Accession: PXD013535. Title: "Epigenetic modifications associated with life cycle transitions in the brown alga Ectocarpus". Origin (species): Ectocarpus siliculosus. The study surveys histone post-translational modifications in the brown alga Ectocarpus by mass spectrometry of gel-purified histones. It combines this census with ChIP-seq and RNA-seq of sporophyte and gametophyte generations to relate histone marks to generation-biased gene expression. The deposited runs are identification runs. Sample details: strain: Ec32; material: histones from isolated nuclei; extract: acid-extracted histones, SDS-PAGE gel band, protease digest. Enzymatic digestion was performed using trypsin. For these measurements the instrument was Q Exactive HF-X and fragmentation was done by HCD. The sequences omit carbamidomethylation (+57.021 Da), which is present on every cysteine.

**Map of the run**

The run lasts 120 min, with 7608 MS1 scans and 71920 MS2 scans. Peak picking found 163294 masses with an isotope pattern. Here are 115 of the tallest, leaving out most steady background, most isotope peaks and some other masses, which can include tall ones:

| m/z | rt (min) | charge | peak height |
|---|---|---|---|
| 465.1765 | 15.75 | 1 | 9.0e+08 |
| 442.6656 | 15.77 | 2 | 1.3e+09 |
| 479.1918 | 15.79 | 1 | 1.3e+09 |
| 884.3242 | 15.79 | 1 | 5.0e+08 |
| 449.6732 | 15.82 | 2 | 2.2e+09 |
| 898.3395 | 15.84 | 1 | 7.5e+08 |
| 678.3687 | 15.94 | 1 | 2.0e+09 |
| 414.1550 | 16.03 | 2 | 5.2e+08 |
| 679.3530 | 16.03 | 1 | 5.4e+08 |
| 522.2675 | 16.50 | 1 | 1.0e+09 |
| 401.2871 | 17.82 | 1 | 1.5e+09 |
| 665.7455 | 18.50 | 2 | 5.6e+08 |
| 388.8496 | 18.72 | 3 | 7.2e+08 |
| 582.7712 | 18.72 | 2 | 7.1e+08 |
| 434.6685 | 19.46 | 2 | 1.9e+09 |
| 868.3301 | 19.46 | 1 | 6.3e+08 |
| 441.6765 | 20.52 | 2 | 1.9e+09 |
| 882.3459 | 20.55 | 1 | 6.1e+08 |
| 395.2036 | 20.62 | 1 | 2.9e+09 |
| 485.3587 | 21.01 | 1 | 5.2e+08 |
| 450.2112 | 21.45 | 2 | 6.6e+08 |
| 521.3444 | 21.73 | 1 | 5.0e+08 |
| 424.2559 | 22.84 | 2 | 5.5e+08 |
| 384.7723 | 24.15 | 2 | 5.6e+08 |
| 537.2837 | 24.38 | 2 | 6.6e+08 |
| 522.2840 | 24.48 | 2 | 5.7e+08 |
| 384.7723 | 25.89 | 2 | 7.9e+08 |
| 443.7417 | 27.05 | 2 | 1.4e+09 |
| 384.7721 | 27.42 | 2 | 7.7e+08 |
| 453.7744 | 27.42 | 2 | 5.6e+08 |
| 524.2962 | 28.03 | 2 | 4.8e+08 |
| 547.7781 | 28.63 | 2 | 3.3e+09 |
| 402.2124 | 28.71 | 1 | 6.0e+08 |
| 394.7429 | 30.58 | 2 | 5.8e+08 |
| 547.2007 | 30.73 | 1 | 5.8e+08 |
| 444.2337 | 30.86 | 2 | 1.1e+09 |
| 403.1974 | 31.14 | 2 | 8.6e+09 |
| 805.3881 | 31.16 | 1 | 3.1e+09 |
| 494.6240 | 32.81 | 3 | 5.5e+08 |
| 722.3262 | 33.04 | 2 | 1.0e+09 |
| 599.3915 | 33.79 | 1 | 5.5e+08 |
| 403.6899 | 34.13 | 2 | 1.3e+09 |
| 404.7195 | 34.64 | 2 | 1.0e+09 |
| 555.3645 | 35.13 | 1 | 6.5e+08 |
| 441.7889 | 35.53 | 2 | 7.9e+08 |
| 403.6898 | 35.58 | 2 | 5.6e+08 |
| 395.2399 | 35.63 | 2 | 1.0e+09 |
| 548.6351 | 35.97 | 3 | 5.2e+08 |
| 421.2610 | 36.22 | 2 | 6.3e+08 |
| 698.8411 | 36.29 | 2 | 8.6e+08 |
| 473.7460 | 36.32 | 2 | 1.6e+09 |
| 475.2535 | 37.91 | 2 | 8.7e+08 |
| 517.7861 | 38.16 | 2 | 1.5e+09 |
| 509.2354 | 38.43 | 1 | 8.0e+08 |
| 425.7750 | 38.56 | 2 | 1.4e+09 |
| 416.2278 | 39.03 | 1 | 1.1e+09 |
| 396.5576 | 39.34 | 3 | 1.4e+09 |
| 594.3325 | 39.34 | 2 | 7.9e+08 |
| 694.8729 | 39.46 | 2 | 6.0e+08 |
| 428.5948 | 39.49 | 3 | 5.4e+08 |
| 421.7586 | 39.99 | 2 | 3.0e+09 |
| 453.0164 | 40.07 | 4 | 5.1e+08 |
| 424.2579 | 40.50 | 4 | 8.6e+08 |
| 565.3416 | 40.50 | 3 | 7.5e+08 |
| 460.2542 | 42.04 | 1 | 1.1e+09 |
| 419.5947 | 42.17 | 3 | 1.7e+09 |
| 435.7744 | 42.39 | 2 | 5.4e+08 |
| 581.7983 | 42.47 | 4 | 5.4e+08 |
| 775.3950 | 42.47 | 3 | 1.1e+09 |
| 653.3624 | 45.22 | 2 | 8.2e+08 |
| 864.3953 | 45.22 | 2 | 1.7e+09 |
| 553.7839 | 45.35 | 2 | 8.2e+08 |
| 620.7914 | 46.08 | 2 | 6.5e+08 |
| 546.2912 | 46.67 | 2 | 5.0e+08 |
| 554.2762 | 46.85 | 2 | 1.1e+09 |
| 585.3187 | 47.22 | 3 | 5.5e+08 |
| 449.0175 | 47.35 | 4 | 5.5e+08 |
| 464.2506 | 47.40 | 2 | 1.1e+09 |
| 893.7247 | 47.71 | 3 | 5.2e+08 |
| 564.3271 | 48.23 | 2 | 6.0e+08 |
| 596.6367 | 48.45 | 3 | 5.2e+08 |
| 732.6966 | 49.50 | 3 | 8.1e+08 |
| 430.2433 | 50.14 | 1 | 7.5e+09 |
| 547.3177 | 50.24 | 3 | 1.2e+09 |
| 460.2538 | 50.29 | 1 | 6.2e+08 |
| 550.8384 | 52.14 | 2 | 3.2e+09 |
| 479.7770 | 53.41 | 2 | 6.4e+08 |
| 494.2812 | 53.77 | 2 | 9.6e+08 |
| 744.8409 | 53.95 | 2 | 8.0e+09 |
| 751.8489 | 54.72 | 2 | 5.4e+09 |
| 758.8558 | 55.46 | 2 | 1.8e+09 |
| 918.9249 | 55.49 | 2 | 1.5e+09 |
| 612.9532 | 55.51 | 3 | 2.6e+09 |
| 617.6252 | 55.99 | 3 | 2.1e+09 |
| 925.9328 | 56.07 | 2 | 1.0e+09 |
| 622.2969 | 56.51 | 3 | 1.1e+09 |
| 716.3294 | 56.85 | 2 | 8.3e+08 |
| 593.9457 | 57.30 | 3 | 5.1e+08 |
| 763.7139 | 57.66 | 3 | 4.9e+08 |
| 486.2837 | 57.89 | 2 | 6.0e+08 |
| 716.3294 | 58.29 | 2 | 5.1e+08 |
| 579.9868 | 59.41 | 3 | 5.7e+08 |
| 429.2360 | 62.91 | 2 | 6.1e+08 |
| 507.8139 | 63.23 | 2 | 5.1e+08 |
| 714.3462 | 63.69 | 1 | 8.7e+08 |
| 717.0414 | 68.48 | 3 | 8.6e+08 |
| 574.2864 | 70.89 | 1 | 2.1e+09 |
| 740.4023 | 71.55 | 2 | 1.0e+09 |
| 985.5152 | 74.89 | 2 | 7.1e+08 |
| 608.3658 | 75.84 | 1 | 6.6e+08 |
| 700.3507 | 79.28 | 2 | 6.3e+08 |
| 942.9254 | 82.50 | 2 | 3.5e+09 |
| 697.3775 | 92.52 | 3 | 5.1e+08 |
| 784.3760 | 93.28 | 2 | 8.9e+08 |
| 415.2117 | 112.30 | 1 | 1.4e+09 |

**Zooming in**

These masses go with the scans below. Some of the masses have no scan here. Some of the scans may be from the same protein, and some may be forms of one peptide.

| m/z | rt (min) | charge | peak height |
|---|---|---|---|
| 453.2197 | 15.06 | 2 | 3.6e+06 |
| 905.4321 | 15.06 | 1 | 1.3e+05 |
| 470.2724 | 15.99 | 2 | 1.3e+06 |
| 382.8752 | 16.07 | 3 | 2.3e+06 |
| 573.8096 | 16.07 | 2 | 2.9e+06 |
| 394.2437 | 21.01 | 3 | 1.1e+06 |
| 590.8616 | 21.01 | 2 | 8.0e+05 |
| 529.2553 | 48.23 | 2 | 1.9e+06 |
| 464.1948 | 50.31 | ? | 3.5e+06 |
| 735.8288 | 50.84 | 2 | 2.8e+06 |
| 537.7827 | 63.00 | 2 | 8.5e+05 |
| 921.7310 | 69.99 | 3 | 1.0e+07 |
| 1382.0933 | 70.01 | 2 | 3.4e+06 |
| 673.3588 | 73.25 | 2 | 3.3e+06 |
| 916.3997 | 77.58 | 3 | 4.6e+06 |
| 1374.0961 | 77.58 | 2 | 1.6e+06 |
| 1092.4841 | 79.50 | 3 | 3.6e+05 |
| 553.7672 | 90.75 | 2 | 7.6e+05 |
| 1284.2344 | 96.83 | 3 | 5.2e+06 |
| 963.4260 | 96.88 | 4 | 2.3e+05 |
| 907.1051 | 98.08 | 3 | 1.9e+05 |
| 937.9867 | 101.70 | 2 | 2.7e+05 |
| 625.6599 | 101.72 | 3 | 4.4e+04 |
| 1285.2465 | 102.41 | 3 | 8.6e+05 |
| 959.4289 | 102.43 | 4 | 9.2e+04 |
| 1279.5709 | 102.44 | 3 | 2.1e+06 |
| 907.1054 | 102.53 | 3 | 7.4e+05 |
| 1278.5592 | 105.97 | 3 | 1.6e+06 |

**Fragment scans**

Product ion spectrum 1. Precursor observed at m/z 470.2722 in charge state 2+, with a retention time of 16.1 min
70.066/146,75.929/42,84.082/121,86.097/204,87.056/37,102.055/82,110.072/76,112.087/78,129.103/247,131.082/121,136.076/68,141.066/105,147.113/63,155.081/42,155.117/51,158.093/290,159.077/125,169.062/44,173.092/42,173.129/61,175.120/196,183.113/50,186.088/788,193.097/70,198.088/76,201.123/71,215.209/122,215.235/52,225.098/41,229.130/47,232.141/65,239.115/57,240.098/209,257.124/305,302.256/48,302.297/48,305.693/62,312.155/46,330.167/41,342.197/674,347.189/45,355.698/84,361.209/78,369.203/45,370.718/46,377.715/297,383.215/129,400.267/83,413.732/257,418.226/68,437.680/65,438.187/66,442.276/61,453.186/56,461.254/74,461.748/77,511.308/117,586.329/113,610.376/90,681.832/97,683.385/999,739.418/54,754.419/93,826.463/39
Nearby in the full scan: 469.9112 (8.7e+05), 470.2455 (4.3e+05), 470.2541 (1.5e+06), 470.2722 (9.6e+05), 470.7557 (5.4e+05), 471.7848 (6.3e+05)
Ranking: {"LSEVKHAR": "99%"}
Matched peaks: y1 (175.120) | y3 (383.215) | y4 (511.308) | y5 (610.376) | y5(2+) (305.693) | y6 (739.418) | y7 (826.463) | y7(2+) (413.732) | b2 (201.123) | b3 (330.167) | y1-17 (158.093) | y2-17 (229.130) | y6-18(2+) (361.209) | b2-18 (183.113) | b3-18 (312.155) | a2 (173.129) | Imm-K-17 (84.082) | Imm-L/I (86.097) | Imm-E (102.055) | Imm-H (110.072) | Imm-R-17 (112.087)

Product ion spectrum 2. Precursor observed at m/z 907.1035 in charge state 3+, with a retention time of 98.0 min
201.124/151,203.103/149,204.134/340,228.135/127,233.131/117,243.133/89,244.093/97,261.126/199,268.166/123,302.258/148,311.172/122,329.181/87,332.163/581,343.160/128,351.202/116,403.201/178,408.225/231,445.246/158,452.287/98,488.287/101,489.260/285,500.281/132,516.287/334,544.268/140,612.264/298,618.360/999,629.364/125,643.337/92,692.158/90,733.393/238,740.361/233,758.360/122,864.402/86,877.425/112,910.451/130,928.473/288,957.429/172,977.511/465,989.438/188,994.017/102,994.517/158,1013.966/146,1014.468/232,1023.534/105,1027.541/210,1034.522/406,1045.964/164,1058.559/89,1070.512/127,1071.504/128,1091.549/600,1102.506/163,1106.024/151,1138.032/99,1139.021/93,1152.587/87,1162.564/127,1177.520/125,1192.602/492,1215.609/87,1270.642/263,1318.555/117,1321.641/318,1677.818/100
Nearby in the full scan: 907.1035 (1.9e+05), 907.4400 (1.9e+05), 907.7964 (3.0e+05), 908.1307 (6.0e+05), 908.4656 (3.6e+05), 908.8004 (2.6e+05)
Ranking: {"LAM(ox)LAIIGELTQMMM(diox)FHKPSFDF": "20%", "LAM(ox)LAIIGELTQMM(diox)MFHKPSFDF": "20%", "none of these": "60%"}
Matched peaks (best match): y5 (612.264) | y6 (740.361) | y7 (877.425) | y10 (1318.555) | y16(2+) (989.438) | y17(2+) (1045.964) | y18(2+) (1102.506) | y19(2+) (1138.032) | b3 (332.163) | b4 (445.246) | b5 (516.287) | b6 (629.364) | b3-64 (268.166) | b5-64 (452.287) | b15-18 (1677.818) | a5 (488.287) | int AM(ox)LA (403.201)

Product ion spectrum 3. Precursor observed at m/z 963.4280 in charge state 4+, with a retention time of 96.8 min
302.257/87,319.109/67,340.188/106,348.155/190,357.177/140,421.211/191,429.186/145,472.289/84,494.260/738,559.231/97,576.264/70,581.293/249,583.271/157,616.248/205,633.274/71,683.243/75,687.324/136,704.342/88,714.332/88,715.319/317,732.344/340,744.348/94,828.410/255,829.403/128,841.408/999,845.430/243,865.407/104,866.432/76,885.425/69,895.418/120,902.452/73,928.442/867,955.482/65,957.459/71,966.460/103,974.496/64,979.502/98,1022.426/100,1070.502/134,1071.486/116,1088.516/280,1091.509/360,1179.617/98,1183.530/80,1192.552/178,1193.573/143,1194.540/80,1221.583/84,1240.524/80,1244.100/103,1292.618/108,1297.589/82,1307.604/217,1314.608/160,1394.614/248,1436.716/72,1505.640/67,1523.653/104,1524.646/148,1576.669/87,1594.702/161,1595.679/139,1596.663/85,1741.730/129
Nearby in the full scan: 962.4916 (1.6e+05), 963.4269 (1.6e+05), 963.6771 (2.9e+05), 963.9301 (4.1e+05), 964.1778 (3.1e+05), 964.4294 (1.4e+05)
Ranking: {"QNWFGVIGADPELGGGM(ox)SNYFAESDTYSPYSPYSK": "99%"}
Matched peaks: y4 (494.260) | y5 (581.293) | y6 (744.348) | y7 (841.408) | y7(2+) (421.211) | y8 (928.442) | y9 (1091.509) | y10 (1192.552) | y12 (1394.614) | y13 (1523.653) | y14 (1594.702) | b3 (429.186) | b4 (576.264) | b5 (633.274) | b6 (732.344) | b7 (845.430) | b8 (902.452) | b10 (1088.516) | b12 (1314.608) | y13-18 (1505.640) | y14-18 (1576.669) | b4-17 (559.231) | b5-17 (616.248) | b6-18 (714.332) | b6-17 (715.319) | b7-17 (828.410) | b8-17 (885.425) | b9-18 (955.482) | b10-18 (1070.502) | b10-17 (1071.486) | b12-17 (1297.589) | int GGGM(ox) (319.109) | int PEL (340.188) | int FAE (348.155) | int IGAD (357.177) | y13 isotope (1524.646)

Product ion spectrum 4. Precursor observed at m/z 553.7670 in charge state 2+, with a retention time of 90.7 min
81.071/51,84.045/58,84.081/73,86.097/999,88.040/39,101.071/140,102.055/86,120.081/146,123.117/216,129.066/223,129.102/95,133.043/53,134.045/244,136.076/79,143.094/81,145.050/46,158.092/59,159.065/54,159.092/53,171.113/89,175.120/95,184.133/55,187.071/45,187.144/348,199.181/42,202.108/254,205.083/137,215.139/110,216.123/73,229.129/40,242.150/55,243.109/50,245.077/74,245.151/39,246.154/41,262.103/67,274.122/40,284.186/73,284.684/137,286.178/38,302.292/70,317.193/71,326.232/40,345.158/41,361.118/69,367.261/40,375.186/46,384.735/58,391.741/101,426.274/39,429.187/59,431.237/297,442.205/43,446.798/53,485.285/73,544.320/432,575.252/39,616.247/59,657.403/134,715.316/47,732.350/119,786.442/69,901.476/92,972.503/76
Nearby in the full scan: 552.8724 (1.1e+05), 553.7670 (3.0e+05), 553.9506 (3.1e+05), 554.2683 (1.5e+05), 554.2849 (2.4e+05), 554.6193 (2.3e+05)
Ranking: {"QNWFGVIGAD": "99%"}
Matched peaks: y1 (134.045) | y2 (205.083) | y3 (262.103) | y4 (375.186) | b2 (243.109) | b3 (429.187) | b6 (732.350) | y2-18 (187.071) | b5-17 (616.247) | b6-17 (715.316) | a1 (101.071) | int IGA (242.150) | Imm-Q-17 (84.045) | Imm-L/I (86.097) | Imm-D (88.040) | Imm-F (120.081) | Imm-W (159.092)

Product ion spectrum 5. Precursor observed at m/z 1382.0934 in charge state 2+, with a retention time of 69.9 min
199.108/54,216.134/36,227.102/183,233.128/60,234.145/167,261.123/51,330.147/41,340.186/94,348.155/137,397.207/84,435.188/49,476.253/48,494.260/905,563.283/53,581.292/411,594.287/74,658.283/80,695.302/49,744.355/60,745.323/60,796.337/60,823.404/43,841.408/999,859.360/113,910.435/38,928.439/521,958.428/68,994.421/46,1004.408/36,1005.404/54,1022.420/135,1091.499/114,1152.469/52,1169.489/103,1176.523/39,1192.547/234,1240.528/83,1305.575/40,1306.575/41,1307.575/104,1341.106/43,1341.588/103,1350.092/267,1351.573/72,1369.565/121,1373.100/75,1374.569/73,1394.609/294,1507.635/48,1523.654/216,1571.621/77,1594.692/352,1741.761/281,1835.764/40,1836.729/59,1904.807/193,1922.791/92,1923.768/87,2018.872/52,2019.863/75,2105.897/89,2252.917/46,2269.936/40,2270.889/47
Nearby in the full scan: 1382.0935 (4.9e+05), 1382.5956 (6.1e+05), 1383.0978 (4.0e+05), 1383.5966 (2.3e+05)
Against scan 3, the neutral mass is about 1087.51 Da lighter. Recurring here: that scan's y6, y7, y8, y9, y10, y12, y13 and y14. Shifted by that mass: scan 3's b12 to 227.102 (b2 here).
Ranking: {"PELGGGM(ox)SNYFAESDTYSPYSPYSK": "99%"}
Matched peaks: y2 (234.145) | y4 (494.260) | y5 (581.292) | y6 (744.355) | y7 (841.408) | y8 (928.439) | y9 (1091.499) | y10 (1192.547) | y11 (1307.575) | y12 (1394.609) | y13 (1523.654) | y14 (1594.692) | y15 (1741.761) | y16 (1904.807) | y17 (2018.872) | y18 (2105.897) | y19 (2252.917) | b2 (227.102) | b3 (340.186) | b4 (397.207) | b7 (658.283) | b8 (745.323) | b9 (859.360) | b10 (1022.420) | b11 (1169.489) | b12 (1240.528) | b13 (1369.565) | b15 (1571.621) | b17 (1835.764) | b18 (1922.791) | b21 (2269.936) | y2-18 (216.134) | y4-18 (476.253) | y5-18 (563.283) | y7-18 (823.404) | y8-18 (910.435) | b7-64 (594.287) | b10-64 (958.428) | b10-18 (1004.408) | b10-17 (1005.404) | b11-17 (1152.469) | b12-64 (1176.523) | b13-64 (1305.575) | b13-18 (1351.573) | b15-64 (1507.635) | a2 (199.108) | precursor-64(2+) (1350.092) | precursor-18(2+) (1373.100) | int PY-28 (233.128) | int PY (261.123) | int FAE-18 (330.147) | int FAE (348.155) | int FAES (435.188) | int PYSPYS (695.302) | b13-64 isotope (1306.575) | y17 isotope (2019.863)

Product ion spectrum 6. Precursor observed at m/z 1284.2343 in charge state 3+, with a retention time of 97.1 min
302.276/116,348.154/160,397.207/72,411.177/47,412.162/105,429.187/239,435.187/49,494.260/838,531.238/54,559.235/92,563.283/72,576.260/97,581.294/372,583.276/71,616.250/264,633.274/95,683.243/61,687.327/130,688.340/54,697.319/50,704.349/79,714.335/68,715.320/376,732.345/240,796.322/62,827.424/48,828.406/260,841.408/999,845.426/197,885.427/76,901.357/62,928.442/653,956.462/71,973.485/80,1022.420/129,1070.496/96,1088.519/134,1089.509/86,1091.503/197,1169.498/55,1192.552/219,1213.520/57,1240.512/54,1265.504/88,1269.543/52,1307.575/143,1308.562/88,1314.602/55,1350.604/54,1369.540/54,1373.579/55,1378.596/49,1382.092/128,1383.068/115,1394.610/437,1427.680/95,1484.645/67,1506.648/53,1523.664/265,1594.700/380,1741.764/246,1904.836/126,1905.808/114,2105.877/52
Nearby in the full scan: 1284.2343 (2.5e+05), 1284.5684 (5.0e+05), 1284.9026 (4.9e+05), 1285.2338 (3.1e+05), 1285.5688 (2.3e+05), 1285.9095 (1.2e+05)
The same neutral mass as scan 3, in a different charge state and at about the same time. Shared peaks include scan 3's y5, y7, y8, y9, y10, y12, y13 and y14.
Ranking: {"QNWFGVIGADPELGGGM(ox)SNYFAESDTYSPYSPYSK": "99%"}
Matched peaks: y3 (397.207) | y4 (494.260) | y5 (581.294) | y7 (841.408) | y8 (928.442) | y9 (1091.503) | y10 (1192.552) | y11 (1307.575) | y12 (1394.610) | y13 (1523.664) | y14 (1594.700) | y15 (1741.764) | y16 (1904.836) | y18 (2105.877) | y25(2+) (1382.092) | b3 (429.187) | b4 (576.260) | b5 (633.274) | b6 (732.345) | b7 (845.426) | b9 (973.485) | b10 (1088.519) | b12 (1314.602) | b13 (1427.680) | y5-18 (563.283) | y13-17 (1506.648) | y25-17(2+) (1373.579) | b3-18 (411.177) | b3-17 (412.162) | b4-17 (559.235) | b5-17 (616.250) | b6-18 (714.335) | b6-17 (715.320) | b7-18 (827.424) | b7-17 (828.406) | b8-17 (885.427) | b9-17 (956.462) | b10-18 (1070.496) | a6 (704.349) | int FAE (348.154) | int FAES (435.187)

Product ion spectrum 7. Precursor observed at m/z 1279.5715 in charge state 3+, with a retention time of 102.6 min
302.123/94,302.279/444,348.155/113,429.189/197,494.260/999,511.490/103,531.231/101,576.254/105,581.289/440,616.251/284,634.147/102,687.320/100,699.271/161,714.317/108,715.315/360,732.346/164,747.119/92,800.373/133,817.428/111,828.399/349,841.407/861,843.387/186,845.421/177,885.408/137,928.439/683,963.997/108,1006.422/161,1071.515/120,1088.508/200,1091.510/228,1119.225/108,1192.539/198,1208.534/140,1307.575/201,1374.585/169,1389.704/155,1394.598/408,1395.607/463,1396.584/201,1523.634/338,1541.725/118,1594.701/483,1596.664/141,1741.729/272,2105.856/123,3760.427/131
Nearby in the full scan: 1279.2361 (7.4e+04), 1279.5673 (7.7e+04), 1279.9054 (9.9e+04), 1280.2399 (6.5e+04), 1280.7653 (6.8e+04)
Ranking: {"QNWFGVIGADPELGGGMSNYFAESDTYSPYSPYSK at M+2": "98%"}
Matched peaks: y4 (494.260) | y5 (581.289) | y7 (841.407) | y8 (928.439) | y9 (1091.510) | y10 (1192.539) | y11 (1307.575) | y12 (1394.598) | y13 (1523.634) | y14 (1594.701) | y15 (1741.729) | y18 (2105.856) | b3 (429.189) | b4 (576.254) | b6 (732.346) | b7 (845.421) | b10 (1088.508) | b15 (1541.725) | b5-17 (616.251) | b6-17 (715.315) | b7-17 (828.399) | b8-17 (885.408) | a7 (817.428) | int FAE (348.155) | y12 isotope (1395.607)

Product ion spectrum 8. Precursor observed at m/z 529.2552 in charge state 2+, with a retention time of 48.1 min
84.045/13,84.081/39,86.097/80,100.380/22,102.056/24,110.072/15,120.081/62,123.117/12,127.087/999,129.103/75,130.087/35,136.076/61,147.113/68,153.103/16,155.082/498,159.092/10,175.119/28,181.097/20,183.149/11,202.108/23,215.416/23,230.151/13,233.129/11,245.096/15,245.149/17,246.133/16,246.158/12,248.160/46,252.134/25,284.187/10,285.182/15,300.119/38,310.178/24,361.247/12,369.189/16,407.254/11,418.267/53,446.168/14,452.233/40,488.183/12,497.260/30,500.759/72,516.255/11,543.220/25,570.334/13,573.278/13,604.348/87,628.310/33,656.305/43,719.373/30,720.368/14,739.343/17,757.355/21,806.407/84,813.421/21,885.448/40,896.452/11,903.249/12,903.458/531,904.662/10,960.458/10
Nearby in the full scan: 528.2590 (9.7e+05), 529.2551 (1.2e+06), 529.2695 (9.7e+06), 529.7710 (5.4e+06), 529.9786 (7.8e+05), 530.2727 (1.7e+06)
Ranking: {"PM(ox)GADLFYK": "70%", "none of these": "30%"}
Matched peaks: y1 (147.113) | y2 (310.178) | y4 (570.334) | y7 (813.421) | y8 (960.458) | b2 (245.096) | b5 (488.183) | y1-18 (129.103) | y1-17 (130.087) | y8-64 (896.452) | b2-64 (181.097) | precursor-64(2+) (497.260) | Imm-K-17 (84.081) | Imm-L/I (86.097) | Imm-F (120.081) | Imm-Y (136.076)

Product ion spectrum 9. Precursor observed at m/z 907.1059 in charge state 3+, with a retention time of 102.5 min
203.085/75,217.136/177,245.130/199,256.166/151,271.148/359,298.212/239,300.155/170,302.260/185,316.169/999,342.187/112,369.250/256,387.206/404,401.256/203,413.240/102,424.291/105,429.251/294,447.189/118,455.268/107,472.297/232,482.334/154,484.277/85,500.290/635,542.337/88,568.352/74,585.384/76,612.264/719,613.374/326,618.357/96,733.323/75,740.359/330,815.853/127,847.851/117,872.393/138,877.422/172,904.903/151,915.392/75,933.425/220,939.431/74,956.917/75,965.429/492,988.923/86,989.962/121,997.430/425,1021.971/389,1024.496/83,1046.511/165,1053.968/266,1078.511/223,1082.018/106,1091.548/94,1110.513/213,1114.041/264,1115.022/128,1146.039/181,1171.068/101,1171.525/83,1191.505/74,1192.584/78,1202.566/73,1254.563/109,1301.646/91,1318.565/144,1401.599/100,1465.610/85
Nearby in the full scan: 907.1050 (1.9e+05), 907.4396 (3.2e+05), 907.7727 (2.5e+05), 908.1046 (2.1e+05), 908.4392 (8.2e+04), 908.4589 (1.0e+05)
Ranking: {"LAMLAIIGELTQMM(diox)M(ox)FHKPSFDF": "40%", "LAMLAIIGELTQM(ox)MM(diox)FHKPSFDF": "35%", "LAMLAIIGELTQM(ox)M(diox)MFHKPSFDF": "15%"}
Matched peaks (best match): y5 (612.264) | y6 (740.359) | y7 (877.422) | y8 (1024.496) | y9 (1171.525) | y11 (1465.610) | y13(2+) (847.851) | y16(2+) (997.430) | y17(2+) (1053.968) | y18(2+) (1110.513) | y19(2+) (1146.039) | y20(2+) (1202.566) | b3 (316.169) | b4 (429.251) | b5 (500.290) | b6 (613.374) | y11-64 (1401.599) | y13-64(2+) (815.853) | y16-64(2+) (965.429) | y16-17(2+) (988.923) | y17-64(2+) (1021.971) | y18-64(2+) (1078.511) | a4 (401.256) | a5 (472.297) | int AM (203.085) | int ML-28 (217.136) | int ML (245.130) | int LAI (298.212) | int IGE (300.155) | int AMLA (387.206) | int IIGE (413.240) | int PSFD (447.189)

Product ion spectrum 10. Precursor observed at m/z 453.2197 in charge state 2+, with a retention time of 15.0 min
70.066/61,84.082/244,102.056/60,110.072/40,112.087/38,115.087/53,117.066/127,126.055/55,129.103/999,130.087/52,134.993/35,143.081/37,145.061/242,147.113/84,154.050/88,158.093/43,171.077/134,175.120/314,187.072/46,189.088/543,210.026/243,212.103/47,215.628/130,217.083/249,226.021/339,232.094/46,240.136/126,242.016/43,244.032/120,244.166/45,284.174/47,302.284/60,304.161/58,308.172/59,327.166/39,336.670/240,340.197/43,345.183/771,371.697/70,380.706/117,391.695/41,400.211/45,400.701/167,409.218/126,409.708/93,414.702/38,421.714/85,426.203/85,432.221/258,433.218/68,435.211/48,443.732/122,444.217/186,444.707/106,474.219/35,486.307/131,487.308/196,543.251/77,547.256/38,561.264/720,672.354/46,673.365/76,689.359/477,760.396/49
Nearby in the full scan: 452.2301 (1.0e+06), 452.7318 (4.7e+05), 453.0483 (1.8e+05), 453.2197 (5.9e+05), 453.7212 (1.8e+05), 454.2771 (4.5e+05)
Ranking: {"SEKEQER": "99%"}
Matched peaks: y1 (175.120) | y2 (304.161) | y3 (432.221) | y4 (561.264) | y5 (689.359) | y6(2+) (409.708) | b2 (217.083) | b3 (345.183) | b4 (474.219) | y1-17 (158.093) | y4-18 (543.251) | y5-17(2+) (336.670) | y6-18(2+) (400.701) | b3-18 (327.166) | a2 (189.088) | precursor-18(2+) (444.217) | precursor-17(2+) (444.707) | Imm-K-17 (84.082) | Imm-E (102.056) | Imm-R-17 (112.087)

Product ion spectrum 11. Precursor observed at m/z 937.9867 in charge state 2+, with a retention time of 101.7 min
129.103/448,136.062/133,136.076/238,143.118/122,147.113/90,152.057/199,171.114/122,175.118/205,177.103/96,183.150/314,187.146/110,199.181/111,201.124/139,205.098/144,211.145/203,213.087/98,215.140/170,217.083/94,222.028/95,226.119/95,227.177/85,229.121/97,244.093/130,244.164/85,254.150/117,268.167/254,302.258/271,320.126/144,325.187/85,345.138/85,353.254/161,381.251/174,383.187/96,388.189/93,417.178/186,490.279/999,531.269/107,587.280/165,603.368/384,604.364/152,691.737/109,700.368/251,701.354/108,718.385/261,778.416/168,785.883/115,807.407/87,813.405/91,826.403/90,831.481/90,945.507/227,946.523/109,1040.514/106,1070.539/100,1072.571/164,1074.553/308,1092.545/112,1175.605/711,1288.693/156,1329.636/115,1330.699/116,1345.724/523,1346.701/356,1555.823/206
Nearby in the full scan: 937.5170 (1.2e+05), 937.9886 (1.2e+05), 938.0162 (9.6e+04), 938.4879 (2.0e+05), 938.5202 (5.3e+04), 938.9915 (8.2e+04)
Ranking: {"GFDPLGLTENIDIPFAR": "99%"}
Matched peaks: y1 (175.118) | y4 (490.279) | y5 (603.368) | y6 (718.385) | y7 (831.481) | y8 (945.507) | y9 (1074.553) | y10 (1175.605) | y11 (1288.693) | y12 (1345.724) | y14 (1555.823) | y14(2+) (778.416) | b2 (205.098) | b3 (320.126) | b4 (417.178) | b6 (587.280) | b7 (700.368) | y6-17 (701.354) | a2 (177.103) | int LG-28 (143.118) | int LG (171.114) | int PL-28 (183.150) | int LT-28 (187.146) | int ID-28 (201.124) | int PL (211.145) | int DP (213.087) | int LT (215.140) | int ID (229.121) | int EN (244.093) | int PLG (268.167) | int PLGL (381.251)

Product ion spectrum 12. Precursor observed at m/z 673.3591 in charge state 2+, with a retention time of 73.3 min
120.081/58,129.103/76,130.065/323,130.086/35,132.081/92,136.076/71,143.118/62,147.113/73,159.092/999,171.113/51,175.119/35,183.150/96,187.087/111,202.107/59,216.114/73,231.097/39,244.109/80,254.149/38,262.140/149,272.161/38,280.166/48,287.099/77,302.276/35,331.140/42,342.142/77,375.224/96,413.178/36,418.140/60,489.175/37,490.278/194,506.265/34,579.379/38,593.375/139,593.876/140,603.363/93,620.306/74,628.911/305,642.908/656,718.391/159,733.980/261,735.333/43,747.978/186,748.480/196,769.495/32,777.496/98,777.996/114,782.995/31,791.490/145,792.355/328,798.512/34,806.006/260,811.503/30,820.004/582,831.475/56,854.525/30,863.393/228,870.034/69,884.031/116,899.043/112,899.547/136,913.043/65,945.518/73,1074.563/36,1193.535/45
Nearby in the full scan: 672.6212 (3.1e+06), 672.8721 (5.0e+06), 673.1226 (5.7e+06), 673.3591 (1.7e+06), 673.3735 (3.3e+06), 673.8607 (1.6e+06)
Against scan 11, the neutral mass is about 529.26 Da lighter. The peaks in common include that scan's y1, y4, y5, y6, y7, y8 and y9. Shifted by that mass: that scan's b7 to 171.113 (b2 here).
Ranking: {"GLTENIDIPFAR": "90%"}
Matched peaks: y1 (175.119) | y4 (490.278) | y5 (603.363) | y6 (718.391) | y7 (831.475) | y8 (945.518) | y9 (1074.563) | b2 (171.113) | b3 (272.161) | b3-18 (254.149) | a2 (143.118) | Imm-F (120.081)

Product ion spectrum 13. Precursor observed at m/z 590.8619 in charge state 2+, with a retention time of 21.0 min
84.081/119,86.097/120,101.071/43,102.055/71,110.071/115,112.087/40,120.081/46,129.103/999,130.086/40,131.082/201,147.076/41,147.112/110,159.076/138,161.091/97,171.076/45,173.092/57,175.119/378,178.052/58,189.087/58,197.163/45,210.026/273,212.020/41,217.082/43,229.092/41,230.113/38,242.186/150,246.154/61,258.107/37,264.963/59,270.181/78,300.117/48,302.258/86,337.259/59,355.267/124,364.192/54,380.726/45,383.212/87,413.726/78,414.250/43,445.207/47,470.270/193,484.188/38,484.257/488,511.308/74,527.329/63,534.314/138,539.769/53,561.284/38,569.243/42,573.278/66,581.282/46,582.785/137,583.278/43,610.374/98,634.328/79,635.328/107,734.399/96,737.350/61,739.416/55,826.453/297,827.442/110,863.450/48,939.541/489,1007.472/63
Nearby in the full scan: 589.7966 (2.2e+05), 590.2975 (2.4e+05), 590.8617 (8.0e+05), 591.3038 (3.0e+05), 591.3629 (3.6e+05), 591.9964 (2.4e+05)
Relative to scan 1, this peptide measures about 241.18 Da heavier. Recurring here: that scan's y1, y3, y4, y5, y6, y7 and y7(2+).
Ranking: {"LKLSEVKHAR": "99%"}
Matched peaks: y1 (175.119) | y2 (246.154) | y3 (383.212) | y4 (511.308) | y5 (610.374) | y6 (739.416) | y7 (826.453) | y7(2+) (413.726) | y8 (939.541) | y8(2+) (470.270) | y9(2+) (534.314) | b2 (242.186) | b3 (355.267) | b3-18 (337.259) | Imm-K-17 (84.081) | Imm-L/I (86.097) | Imm-E (102.055) | Imm-H (110.071) | Imm-R-17 (112.087)

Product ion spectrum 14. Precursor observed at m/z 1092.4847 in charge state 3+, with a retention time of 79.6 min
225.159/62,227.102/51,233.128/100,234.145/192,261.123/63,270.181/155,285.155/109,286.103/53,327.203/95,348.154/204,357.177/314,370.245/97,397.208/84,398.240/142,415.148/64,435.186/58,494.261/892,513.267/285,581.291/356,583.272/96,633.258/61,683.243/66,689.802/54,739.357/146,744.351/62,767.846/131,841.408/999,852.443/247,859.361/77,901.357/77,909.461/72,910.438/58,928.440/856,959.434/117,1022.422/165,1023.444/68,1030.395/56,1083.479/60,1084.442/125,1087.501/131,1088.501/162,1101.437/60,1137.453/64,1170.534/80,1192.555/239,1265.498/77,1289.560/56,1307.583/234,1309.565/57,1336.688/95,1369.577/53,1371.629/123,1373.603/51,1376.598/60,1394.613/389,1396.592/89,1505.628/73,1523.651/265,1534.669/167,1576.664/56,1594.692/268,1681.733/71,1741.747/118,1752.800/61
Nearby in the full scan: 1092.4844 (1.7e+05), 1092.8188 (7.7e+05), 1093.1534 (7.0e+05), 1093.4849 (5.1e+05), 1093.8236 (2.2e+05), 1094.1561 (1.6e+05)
Against scan 5, the neutral mass is about 512.26 Da heavier. The peaks in common include that scan's y7, y8, y10, y11, y12, y13, y14 and y15. Moved by the same mass: scan 5's b2 to 739.357 (b8 here), b3 to 852.443 (b9 here), b4 to 909.461 (b10 here), b7 to 1170.534 (b13 here), b9 to 1371.629 (b15 here).
Ranking: {"GVIGADPELGGGM(ox)SNYFAESDTYSPYSPYSK": "99%"}
Matched peaks: y2 (234.145) | y3 (397.208) | y4 (494.261) | y5 (581.291) | y6 (744.351) | y7 (841.408) | y8 (928.440) | y10 (1192.555) | y11 (1307.583) | y12 (1394.613) | y13 (1523.651) | y14 (1594.692) | y15 (1741.747) | b3 (270.181) | b4 (327.203) | b5 (398.240) | b6 (513.267) | b8 (739.357) | b9 (852.443) | b10 (909.461) | b13 (1170.534) | b15 (1371.629) | b16 (1534.669) | b17 (1681.733) | b18 (1752.800) | y8-18 (910.438) | y11-18 (1289.560) | y12-18 (1376.598) | y13-18 (1505.628) | y14-18 (1576.664) | y25-17(2+) (1373.603) | a5 (370.245) | int PE (227.102) | int PY-28 (233.128) | int PY (261.123) | int LGGG (285.155) | int FAE (348.154) | int IGAD (357.177) | int FAES (435.186)

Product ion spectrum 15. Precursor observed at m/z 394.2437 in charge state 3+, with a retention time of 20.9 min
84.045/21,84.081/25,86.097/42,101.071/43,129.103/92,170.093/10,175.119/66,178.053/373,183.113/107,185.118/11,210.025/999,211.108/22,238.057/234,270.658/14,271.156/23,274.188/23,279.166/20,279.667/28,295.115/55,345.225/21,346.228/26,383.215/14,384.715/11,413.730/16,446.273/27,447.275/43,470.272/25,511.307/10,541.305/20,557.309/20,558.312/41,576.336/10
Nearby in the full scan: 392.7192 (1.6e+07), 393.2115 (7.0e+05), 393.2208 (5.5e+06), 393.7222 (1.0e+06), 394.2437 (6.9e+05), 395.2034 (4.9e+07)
The same neutral mass as scan 13, in a different charge state and at about the same time. Recurring here: that scan's y1, y3, y4, y7(2+) and y8(2+).
Ranking: {"LKLSEVKHAR": "90%"}
Matched peaks: y1 (175.119) | y3 (383.215) | y4 (511.307) | y7(2+) (413.730) | y8(2+) (470.272) | Imm-E-18 (84.045) | Imm-K-17 (84.081) | Imm-L/I (86.097)

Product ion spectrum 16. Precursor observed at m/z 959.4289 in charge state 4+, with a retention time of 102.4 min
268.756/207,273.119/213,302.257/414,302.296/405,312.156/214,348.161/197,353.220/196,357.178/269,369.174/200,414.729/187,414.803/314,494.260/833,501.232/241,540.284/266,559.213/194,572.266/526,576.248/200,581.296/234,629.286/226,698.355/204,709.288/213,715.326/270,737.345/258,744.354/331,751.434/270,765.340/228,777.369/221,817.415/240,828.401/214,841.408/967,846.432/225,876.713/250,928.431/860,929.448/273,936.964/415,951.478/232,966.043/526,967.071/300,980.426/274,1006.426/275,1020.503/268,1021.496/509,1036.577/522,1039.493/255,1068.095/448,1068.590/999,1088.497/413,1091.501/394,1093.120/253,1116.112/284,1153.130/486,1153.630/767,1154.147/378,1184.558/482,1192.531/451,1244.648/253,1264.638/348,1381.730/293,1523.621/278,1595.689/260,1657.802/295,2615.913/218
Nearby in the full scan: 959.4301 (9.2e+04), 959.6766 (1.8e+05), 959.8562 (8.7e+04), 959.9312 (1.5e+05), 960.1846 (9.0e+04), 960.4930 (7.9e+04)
Relative to scan 6, this peptide measures about 15.99 Da lighter. Recurring here: that scan's b4, b10, y4, y5, y7, y8, y9 and y10.
Ranking: {"QNWFGVIGADPELGGGMSNYFAESDTYSPYSPYSK": "90%"}
Matched peaks: y4 (494.260) | y5 (581.296) | y6 (744.354) | y7 (841.408) | y8 (928.431) | y9 (1091.501) | y10 (1192.531) | b4 (576.248) | b10 (1088.497) | b6-17 (715.326) | b7-17 (828.401) | int IGAD (357.178)

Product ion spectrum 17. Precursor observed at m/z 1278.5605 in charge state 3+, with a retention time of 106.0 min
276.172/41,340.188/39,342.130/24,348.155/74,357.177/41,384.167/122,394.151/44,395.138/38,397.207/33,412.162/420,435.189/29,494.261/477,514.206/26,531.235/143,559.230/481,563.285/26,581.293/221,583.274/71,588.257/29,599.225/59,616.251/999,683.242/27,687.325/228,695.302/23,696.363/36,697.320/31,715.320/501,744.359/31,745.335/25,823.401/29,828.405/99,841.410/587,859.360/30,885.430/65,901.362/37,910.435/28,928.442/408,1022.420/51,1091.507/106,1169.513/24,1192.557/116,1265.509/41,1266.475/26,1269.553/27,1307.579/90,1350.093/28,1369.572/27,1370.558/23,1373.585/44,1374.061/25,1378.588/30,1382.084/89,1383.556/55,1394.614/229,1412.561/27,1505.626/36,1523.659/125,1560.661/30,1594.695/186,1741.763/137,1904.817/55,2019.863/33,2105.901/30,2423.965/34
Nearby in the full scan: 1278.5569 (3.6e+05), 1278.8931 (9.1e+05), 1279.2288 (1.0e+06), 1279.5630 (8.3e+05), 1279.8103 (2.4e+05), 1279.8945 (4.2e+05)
Compared with scan 6, this peptide measures about 17.02 Da lighter. Shared peaks include scan 6's y11, y12, y13, y14, y15, y16, y18 and y25(2+). Shifted by that mass: scan 6's b3 to 412.162, b4 to 559.230, b5 to 616.251, b6 to 715.320, b7 to 828.405.
Ranking: {"(pyro)-QNWFGVIGADPELGGGM(ox)SNYFAESDTYSPYSPYSK": "99%"}
Matched peaks: y3 (397.207) | y4 (494.261) | y5 (581.293) | y6 (744.359) | y7 (841.410) | y8 (928.442) | y9 (1091.507) | y10 (1192.557) | y11 (1307.579) | y12 (1394.614) | y13 (1523.659) | y14 (1594.695) | y15 (1741.763) | y16 (1904.817) | y18 (2105.901) | y25(2+) (1382.084) | b3 (412.162) | b4 (559.230) | b5 (616.251) | b6 (715.320) | b7 (828.405) | b8 (885.430) | y5-18 (563.285) | y7-18 (823.401) | y8-18 (910.435) | y25-64(2+) (1350.093) | y25-17(2+) (1373.585) | b3-18 (394.151) | b3-17 (395.138) | b5-17 (599.225) | a3 (384.167) | a4 (531.235) | a5 (588.257) | a6 (687.325) | int PEL (340.188) | int DPE (342.130) | int FAE (348.155) | int IGAD (357.177) | int FAES (435.189) | int PYSPYS (695.302)

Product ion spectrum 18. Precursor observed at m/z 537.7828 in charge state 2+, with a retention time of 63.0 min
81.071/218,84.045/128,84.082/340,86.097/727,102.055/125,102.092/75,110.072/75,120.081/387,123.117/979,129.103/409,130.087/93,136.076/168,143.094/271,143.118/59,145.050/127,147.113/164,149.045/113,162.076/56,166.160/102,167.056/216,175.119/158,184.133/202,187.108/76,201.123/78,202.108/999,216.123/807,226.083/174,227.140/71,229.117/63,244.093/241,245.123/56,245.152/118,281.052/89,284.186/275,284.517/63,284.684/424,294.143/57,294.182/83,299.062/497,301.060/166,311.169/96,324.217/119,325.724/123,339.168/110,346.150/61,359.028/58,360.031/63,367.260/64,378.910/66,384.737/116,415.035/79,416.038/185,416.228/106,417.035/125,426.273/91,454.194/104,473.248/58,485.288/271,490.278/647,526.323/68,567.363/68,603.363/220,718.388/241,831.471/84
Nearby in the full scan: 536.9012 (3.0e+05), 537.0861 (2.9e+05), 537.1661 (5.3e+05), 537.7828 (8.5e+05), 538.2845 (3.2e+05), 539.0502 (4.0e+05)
Compared with scan 12, the neutral mass is about 271.15 Da lighter. Recurring here: scan 12's y1, y4, y5, y6 and y7.
Ranking: {"ENIDIPFAR": "99%"}
Matched peaks: y1 (175.119) | y4 (490.278) | y5 (603.363) | y6 (718.388) | y7 (831.471) | b2 (244.093) | y4-17 (473.248) | b2-18 (226.083) | b3-18 (339.168) | b4-18 (454.194) | a1 (102.055) | Imm-E-18 (84.045) | Imm-L/I (86.097) | Imm-F (120.081)

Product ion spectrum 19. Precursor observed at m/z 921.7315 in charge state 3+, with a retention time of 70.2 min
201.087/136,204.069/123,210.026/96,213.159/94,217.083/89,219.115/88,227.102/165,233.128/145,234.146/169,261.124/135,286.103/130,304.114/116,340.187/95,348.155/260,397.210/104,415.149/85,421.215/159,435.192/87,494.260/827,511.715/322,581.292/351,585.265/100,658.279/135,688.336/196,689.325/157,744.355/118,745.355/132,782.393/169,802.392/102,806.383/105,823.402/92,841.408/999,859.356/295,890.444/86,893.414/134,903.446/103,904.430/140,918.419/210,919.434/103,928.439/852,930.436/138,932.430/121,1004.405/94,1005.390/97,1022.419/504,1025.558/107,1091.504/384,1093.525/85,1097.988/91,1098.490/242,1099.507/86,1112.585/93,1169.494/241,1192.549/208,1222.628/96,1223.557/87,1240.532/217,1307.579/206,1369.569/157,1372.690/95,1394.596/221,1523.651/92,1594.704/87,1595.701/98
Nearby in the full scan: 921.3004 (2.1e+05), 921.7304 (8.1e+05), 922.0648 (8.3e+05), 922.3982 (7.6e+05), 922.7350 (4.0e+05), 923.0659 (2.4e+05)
Same neutral mass as scan 5, in a different charge state and at about the same time. The peaks in common include that scan's y7, y8, y9, y10, y11, y12, y13 and y14.
Ranking: {"PELGGGM(ox)SNYFAESDTYSPYSPYSK": "99%"}
Matched peaks: y2 (234.146) | y4 (494.260) | y5 (581.292) | y6 (744.355) | y7 (841.408) | y8 (928.439) | y9 (1091.504) | y10 (1192.549) | y11 (1307.579) | y12 (1394.596) | y13 (1523.651) | y14 (1594.704) | b2 (227.102) | b3 (340.187) | b4 (397.210) | b7 (658.279) | b9 (859.356) | b10 (1022.419) | b11 (1169.494) | b12 (1240.532) | b13 (1369.569) | y7-18 (823.402) | b10-18 (1004.405) | b10-17 (1005.390) | int AE (201.087) | int ES (217.083) | int PY-28 (233.128) | int PY (261.124) | int SDT-18 (286.103) | int SDT (304.114) | int FAE (348.155) | y14 isotope (1595.701)

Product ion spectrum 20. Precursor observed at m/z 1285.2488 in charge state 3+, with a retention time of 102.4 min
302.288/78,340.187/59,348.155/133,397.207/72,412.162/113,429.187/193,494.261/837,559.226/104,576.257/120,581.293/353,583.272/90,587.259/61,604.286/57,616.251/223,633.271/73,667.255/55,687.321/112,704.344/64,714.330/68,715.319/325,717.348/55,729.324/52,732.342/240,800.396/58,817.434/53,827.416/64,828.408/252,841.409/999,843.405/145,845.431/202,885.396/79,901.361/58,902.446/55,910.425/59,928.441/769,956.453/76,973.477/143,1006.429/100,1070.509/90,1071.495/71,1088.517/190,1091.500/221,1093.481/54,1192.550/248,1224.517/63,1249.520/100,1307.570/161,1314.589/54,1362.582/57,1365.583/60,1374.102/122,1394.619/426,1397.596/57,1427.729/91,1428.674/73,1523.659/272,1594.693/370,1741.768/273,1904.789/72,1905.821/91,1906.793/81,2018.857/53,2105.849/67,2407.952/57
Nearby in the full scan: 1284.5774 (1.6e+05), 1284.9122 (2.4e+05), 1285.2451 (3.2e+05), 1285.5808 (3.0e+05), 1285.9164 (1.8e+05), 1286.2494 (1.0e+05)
Ranking: {"QNWFGVIGADPELGGGM(ox)SNYFAESDTYSPYSPYSK at M+3": "85%", "none of these": "15%"}
Matched peaks: y3 (397.207) | y4 (494.261) | y5 (581.293) | y7 (841.409) | y8 (928.441) | y9 (1091.500) | y10 (1192.550) | y11 (1307.570) | y12 (1394.619) | y13 (1523.659) | y14 (1594.693) | y15 (1741.768) | y16 (1904.789) | y17 (2018.857) | b3 (429.187) | b4 (576.257) | b5 (633.271) | b6 (732.342) | b7 (845.431) | b8 (902.446) | b9 (973.477) | b10 (1088.517) | b12 (1314.589) | y8-18 (910.425) | b3-17 (412.162) | b4-17 (559.226) | b5-17 (616.251) | b6-18 (714.330) | b6-17 (715.319) | b7-18 (827.416) | b7-17 (828.408) | b9-17 (956.453) | b10-18 (1070.509) | b10-17 (1071.495) | a7 (817.434) | int PEL (340.187) | int FAE (348.155)

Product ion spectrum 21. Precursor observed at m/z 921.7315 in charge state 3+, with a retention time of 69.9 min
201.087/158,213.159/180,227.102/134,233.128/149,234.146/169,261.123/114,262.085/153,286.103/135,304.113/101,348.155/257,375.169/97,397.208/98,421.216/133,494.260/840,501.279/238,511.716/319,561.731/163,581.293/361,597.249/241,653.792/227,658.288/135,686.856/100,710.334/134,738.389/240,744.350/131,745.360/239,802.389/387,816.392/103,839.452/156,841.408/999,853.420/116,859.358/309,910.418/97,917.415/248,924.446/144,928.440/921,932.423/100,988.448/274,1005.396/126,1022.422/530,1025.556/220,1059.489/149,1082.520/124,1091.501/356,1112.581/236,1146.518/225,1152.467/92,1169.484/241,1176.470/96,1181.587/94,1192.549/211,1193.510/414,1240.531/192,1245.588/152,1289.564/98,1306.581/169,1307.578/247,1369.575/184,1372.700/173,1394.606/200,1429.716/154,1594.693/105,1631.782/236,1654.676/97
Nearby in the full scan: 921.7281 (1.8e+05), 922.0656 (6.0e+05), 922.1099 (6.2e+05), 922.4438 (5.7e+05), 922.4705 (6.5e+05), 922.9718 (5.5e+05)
Same precursor as scan 19 and at about the same time. Recurring here: that scan's y6, y7, y8, y9, y10, y11, y12 and y14.
Ranking: {"PELGGGM(ox)SNYFAESDTYSPYSPYSK": "99%"}
Matched peaks: y2 (234.146) | y4 (494.260) | y5 (581.293) | y6 (744.350) | y7 (841.408) | y8 (928.440) | y9 (1091.501) | y10 (1192.549) | y11 (1307.578) | y12 (1394.606) | y14 (1594.693) | b2 (227.102) | b4 (397.208) | b7 (658.288) | b9 (859.358) | b10 (1022.422) | b11 (1169.484) | b12 (1240.531) | b13 (1369.575) | y11-18 (1289.564) | b10-17 (1005.396) | b11-17 (1152.467) | b16-18 (1654.676) | int AE (201.087) | int PY-28 (233.128) | int PY (261.123) | int GGM(ox) (262.085) | int SDT-18 (286.103) | int SDT (304.113) | int FAE (348.155)

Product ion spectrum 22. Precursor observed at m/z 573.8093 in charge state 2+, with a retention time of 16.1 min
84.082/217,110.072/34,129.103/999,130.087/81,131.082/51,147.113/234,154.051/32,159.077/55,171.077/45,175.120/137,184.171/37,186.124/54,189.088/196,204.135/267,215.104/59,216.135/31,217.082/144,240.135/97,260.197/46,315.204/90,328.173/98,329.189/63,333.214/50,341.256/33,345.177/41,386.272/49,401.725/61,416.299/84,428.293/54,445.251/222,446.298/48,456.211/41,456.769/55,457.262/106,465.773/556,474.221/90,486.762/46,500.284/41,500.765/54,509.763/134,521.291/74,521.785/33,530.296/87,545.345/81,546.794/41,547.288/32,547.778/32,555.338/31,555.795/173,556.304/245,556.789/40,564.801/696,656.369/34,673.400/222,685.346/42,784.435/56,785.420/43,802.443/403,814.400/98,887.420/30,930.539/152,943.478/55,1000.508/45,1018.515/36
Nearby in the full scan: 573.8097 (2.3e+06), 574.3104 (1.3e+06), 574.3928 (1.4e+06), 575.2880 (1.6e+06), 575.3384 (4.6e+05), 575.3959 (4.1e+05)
Relative to scan 10, the neutral mass is about 241.18 Da heavier. The peaks in common include that scan's b2, b3 and b4. Moved by the same mass: scan 10's y1 to 416.299 (y3 here), y2 to 545.345 (y4 here), y3 to 673.400 (y5 here), y4 to 802.443 (y6 here), y5 to 930.539 (y7 here).
Ranking: {"SEKEQERLK": "99%"}
Matched peaks: y1 (147.113) | y2 (260.197) | y3 (416.299) | y4 (545.345) | y5 (673.400) | y6 (802.443) | y6(2+) (401.725) | y7 (930.539) | y7(2+) (465.773) | y8(2+) (530.296) | b2 (217.082) | b3 (345.177) | b4 (474.221) | b7 (887.420) | b8 (1000.508) | y1-18 (129.103) | y1-17 (130.087) | y5-17 (656.369) | y6-18 (784.435) | y6-17 (785.420) | y7-18(2+) (456.769) | y7-17(2+) (457.262) | y8-18(2+) (521.291) | y8-17(2+) (521.785) | b4-18 (456.211) | a2 (189.088) | precursor-18(2+) (564.801) | Imm-K-17 (84.082)

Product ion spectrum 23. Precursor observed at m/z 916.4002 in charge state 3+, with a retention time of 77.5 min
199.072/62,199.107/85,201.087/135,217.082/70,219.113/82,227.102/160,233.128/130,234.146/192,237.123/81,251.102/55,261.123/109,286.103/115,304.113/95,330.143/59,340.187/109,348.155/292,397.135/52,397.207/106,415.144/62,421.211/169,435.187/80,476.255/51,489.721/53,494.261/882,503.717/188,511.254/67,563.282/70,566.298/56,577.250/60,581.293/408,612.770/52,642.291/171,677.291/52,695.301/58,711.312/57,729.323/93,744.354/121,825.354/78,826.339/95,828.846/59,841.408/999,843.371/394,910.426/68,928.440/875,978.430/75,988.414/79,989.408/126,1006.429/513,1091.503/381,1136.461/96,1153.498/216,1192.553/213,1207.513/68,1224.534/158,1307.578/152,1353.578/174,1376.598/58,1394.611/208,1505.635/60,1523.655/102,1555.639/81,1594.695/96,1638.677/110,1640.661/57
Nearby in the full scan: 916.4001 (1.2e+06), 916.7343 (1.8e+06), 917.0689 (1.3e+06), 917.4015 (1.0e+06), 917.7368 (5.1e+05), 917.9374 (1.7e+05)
Relative to scan 5, the neutral mass is about 15.99 Da lighter. The peaks in common include scan 5's y7, y8, y9, y10, y11, y12, y13 and y14. Shifted by that mass: scan 5's b7 to 642.291, b8 to 729.323, b9 to 843.371, b10 to 1006.429, b11 to 1153.498.
Ranking: {"PELGGGMSNYFAESDTYSPYSPYSK": "99%"}
Matched peaks: y2 (234.146) | y3(2+) (199.107) | y4 (494.261) | y5 (581.293) | y6 (744.354) | y7 (841.408) | y7(2+) (421.211) | y8 (928.440) | y9 (1091.503) | y10 (1192.553) | y11 (1307.578) | y12 (1394.611) | y13 (1523.655) | y14 (1594.695) | b2 (227.102) | b3 (340.187) | b4 (397.207) | b6 (511.254) | b7 (642.291) | b8 (729.323) | b9 (843.371) | b10 (1006.429) | b11 (1153.498) | b12 (1224.534) | b13 (1353.578) | b15 (1555.639) | y4-18 (476.255) | y5-18 (563.282) | y8-18 (910.426) | y12-18 (1376.598) | y13-18 (1505.635) | b8-18 (711.312) | b9-18 (825.354) | b9-17 (826.339) | b10-18 (988.414) | b10-17 (989.408) | b11-17 (1136.461) | b12-17 (1207.513) | b16-18 (1638.677) | a10 (978.430) | int ES-18 (199.072) | int AE (201.087) | int ES (217.082) | int FA (219.113) | int PY-28 (233.128) | int YS (251.102) | int PY (261.123) | int SDT-18 (286.103) | int SDT (304.113) | int FAE-18 (330.143) | int FAE (348.155) | int FAES (435.187) | int PYSPYS (695.301)

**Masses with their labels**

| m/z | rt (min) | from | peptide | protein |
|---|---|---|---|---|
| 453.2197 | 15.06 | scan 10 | SEKEQER | LHCP9 |
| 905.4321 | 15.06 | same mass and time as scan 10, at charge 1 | SEKEQER | LHCP9 |
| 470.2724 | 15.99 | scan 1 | LSEVKHAR | LHCP9 |
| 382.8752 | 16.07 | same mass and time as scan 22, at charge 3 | SEKEQERLK | LHCP9 |
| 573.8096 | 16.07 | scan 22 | SEKEQERLK | LHCP9 |
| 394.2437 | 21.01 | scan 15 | LKLSEVKHAR | LHCP9 |
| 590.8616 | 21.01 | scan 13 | LKLSEVKHAR | LHCP9 |
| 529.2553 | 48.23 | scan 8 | PM(ox)GADLFYK (uncertain) | LHCP9, if the peptide is right |
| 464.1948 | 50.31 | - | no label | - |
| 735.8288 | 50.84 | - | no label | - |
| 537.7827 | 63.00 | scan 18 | ENIDIPFAR | LHCP9 |
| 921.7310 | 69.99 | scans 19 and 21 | PELGGGM(ox)SNYFAESDTYSPYSPYSK | Extrinsic protein in photosystem II (D8LUC2) |
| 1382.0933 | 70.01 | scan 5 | PELGGGM(ox)SNYFAESDTYSPYSPYSK | Extrinsic protein in photosystem II (D8LUC2) |
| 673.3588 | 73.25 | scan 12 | GLTENIDIPFAR | LHCP9 |
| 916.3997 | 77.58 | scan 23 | PELGGGMSNYFAESDTYSPYSPYSK | Extrinsic protein in photosystem II (D8LUC2) |
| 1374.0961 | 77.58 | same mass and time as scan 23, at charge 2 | PELGGGMSNYFAESDTYSPYSPYSK | Extrinsic protein in photosystem II (D8LUC2) |
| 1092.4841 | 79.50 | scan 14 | GVIGADPELGGGM(ox)SNYFAESDTYSPYSPYSK | Extrinsic protein in photosystem II (D8LUC2) |
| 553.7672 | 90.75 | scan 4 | QNWFGVIGAD | Extrinsic protein in photosystem II (D8LUC2) |
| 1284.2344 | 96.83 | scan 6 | QNWFGVIGADPELGGGM(ox)SNYFAESDTYSPYSPYSK | Extrinsic protein in photosystem II (D8LUC2) |
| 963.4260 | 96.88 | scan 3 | QNWFGVIGADPELGGGM(ox)SNYFAESDTYSPYSPYSK | Extrinsic protein in photosystem II (D8LUC2) |
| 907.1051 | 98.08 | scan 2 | LAM(ox)LAIIGELTQMMM(diox)FHKPSFDF (only a guess) | LHCP9, if the peptide is right |
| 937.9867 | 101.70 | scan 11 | GFDPLGLTENIDIPFAR | LHCP9 |
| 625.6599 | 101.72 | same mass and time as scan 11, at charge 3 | GFDPLGLTENIDIPFAR | LHCP9 |
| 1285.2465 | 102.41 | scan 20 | QNWFGVIGADPELGGGM(ox)SNYFAESDTYSPYSPYSK at M+3 | Extrinsic protein in photosystem II (D8LUC2) |
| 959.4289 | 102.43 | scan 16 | QNWFGVIGADPELGGGMSNYFAESDTYSPYSPYSK | Extrinsic protein in photosystem II (D8LUC2) |
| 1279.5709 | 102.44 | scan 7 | QNWFGVIGADPELGGGMSNYFAESDTYSPYSPYSK at M+2 | Extrinsic protein in photosystem II (D8LUC2) |
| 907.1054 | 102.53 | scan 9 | LAMLAIIGELTQMM(diox)M(ox)FHKPSFDF (site uncertain) | LHCP9 |
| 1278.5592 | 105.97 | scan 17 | (pyro)-QNWFGVIGADPELGGGM(ox)SNYFAESDTYSPYSPYSK | Extrinsic protein in photosystem II (D8LUC2) |

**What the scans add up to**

- Scans 1, 9, 10, 11, 12, 13, 15, 18 and 22: 8 peptides of Light harvesting complex protein (LHCP9, D8LMR8). These scans cover residues 67-83 and 173-212 of its 212 residues. Scans 2 and 8 may belong here too.
- Scans 3, 4, 5, 6, 7, 14, 16, 17, 19, 20, 21 and 23: 4 peptides of Extrinsic protein in photosystem II (Esi_0099_0089, D8LUC2). These scans cover residues 66-100 of its 213 residues.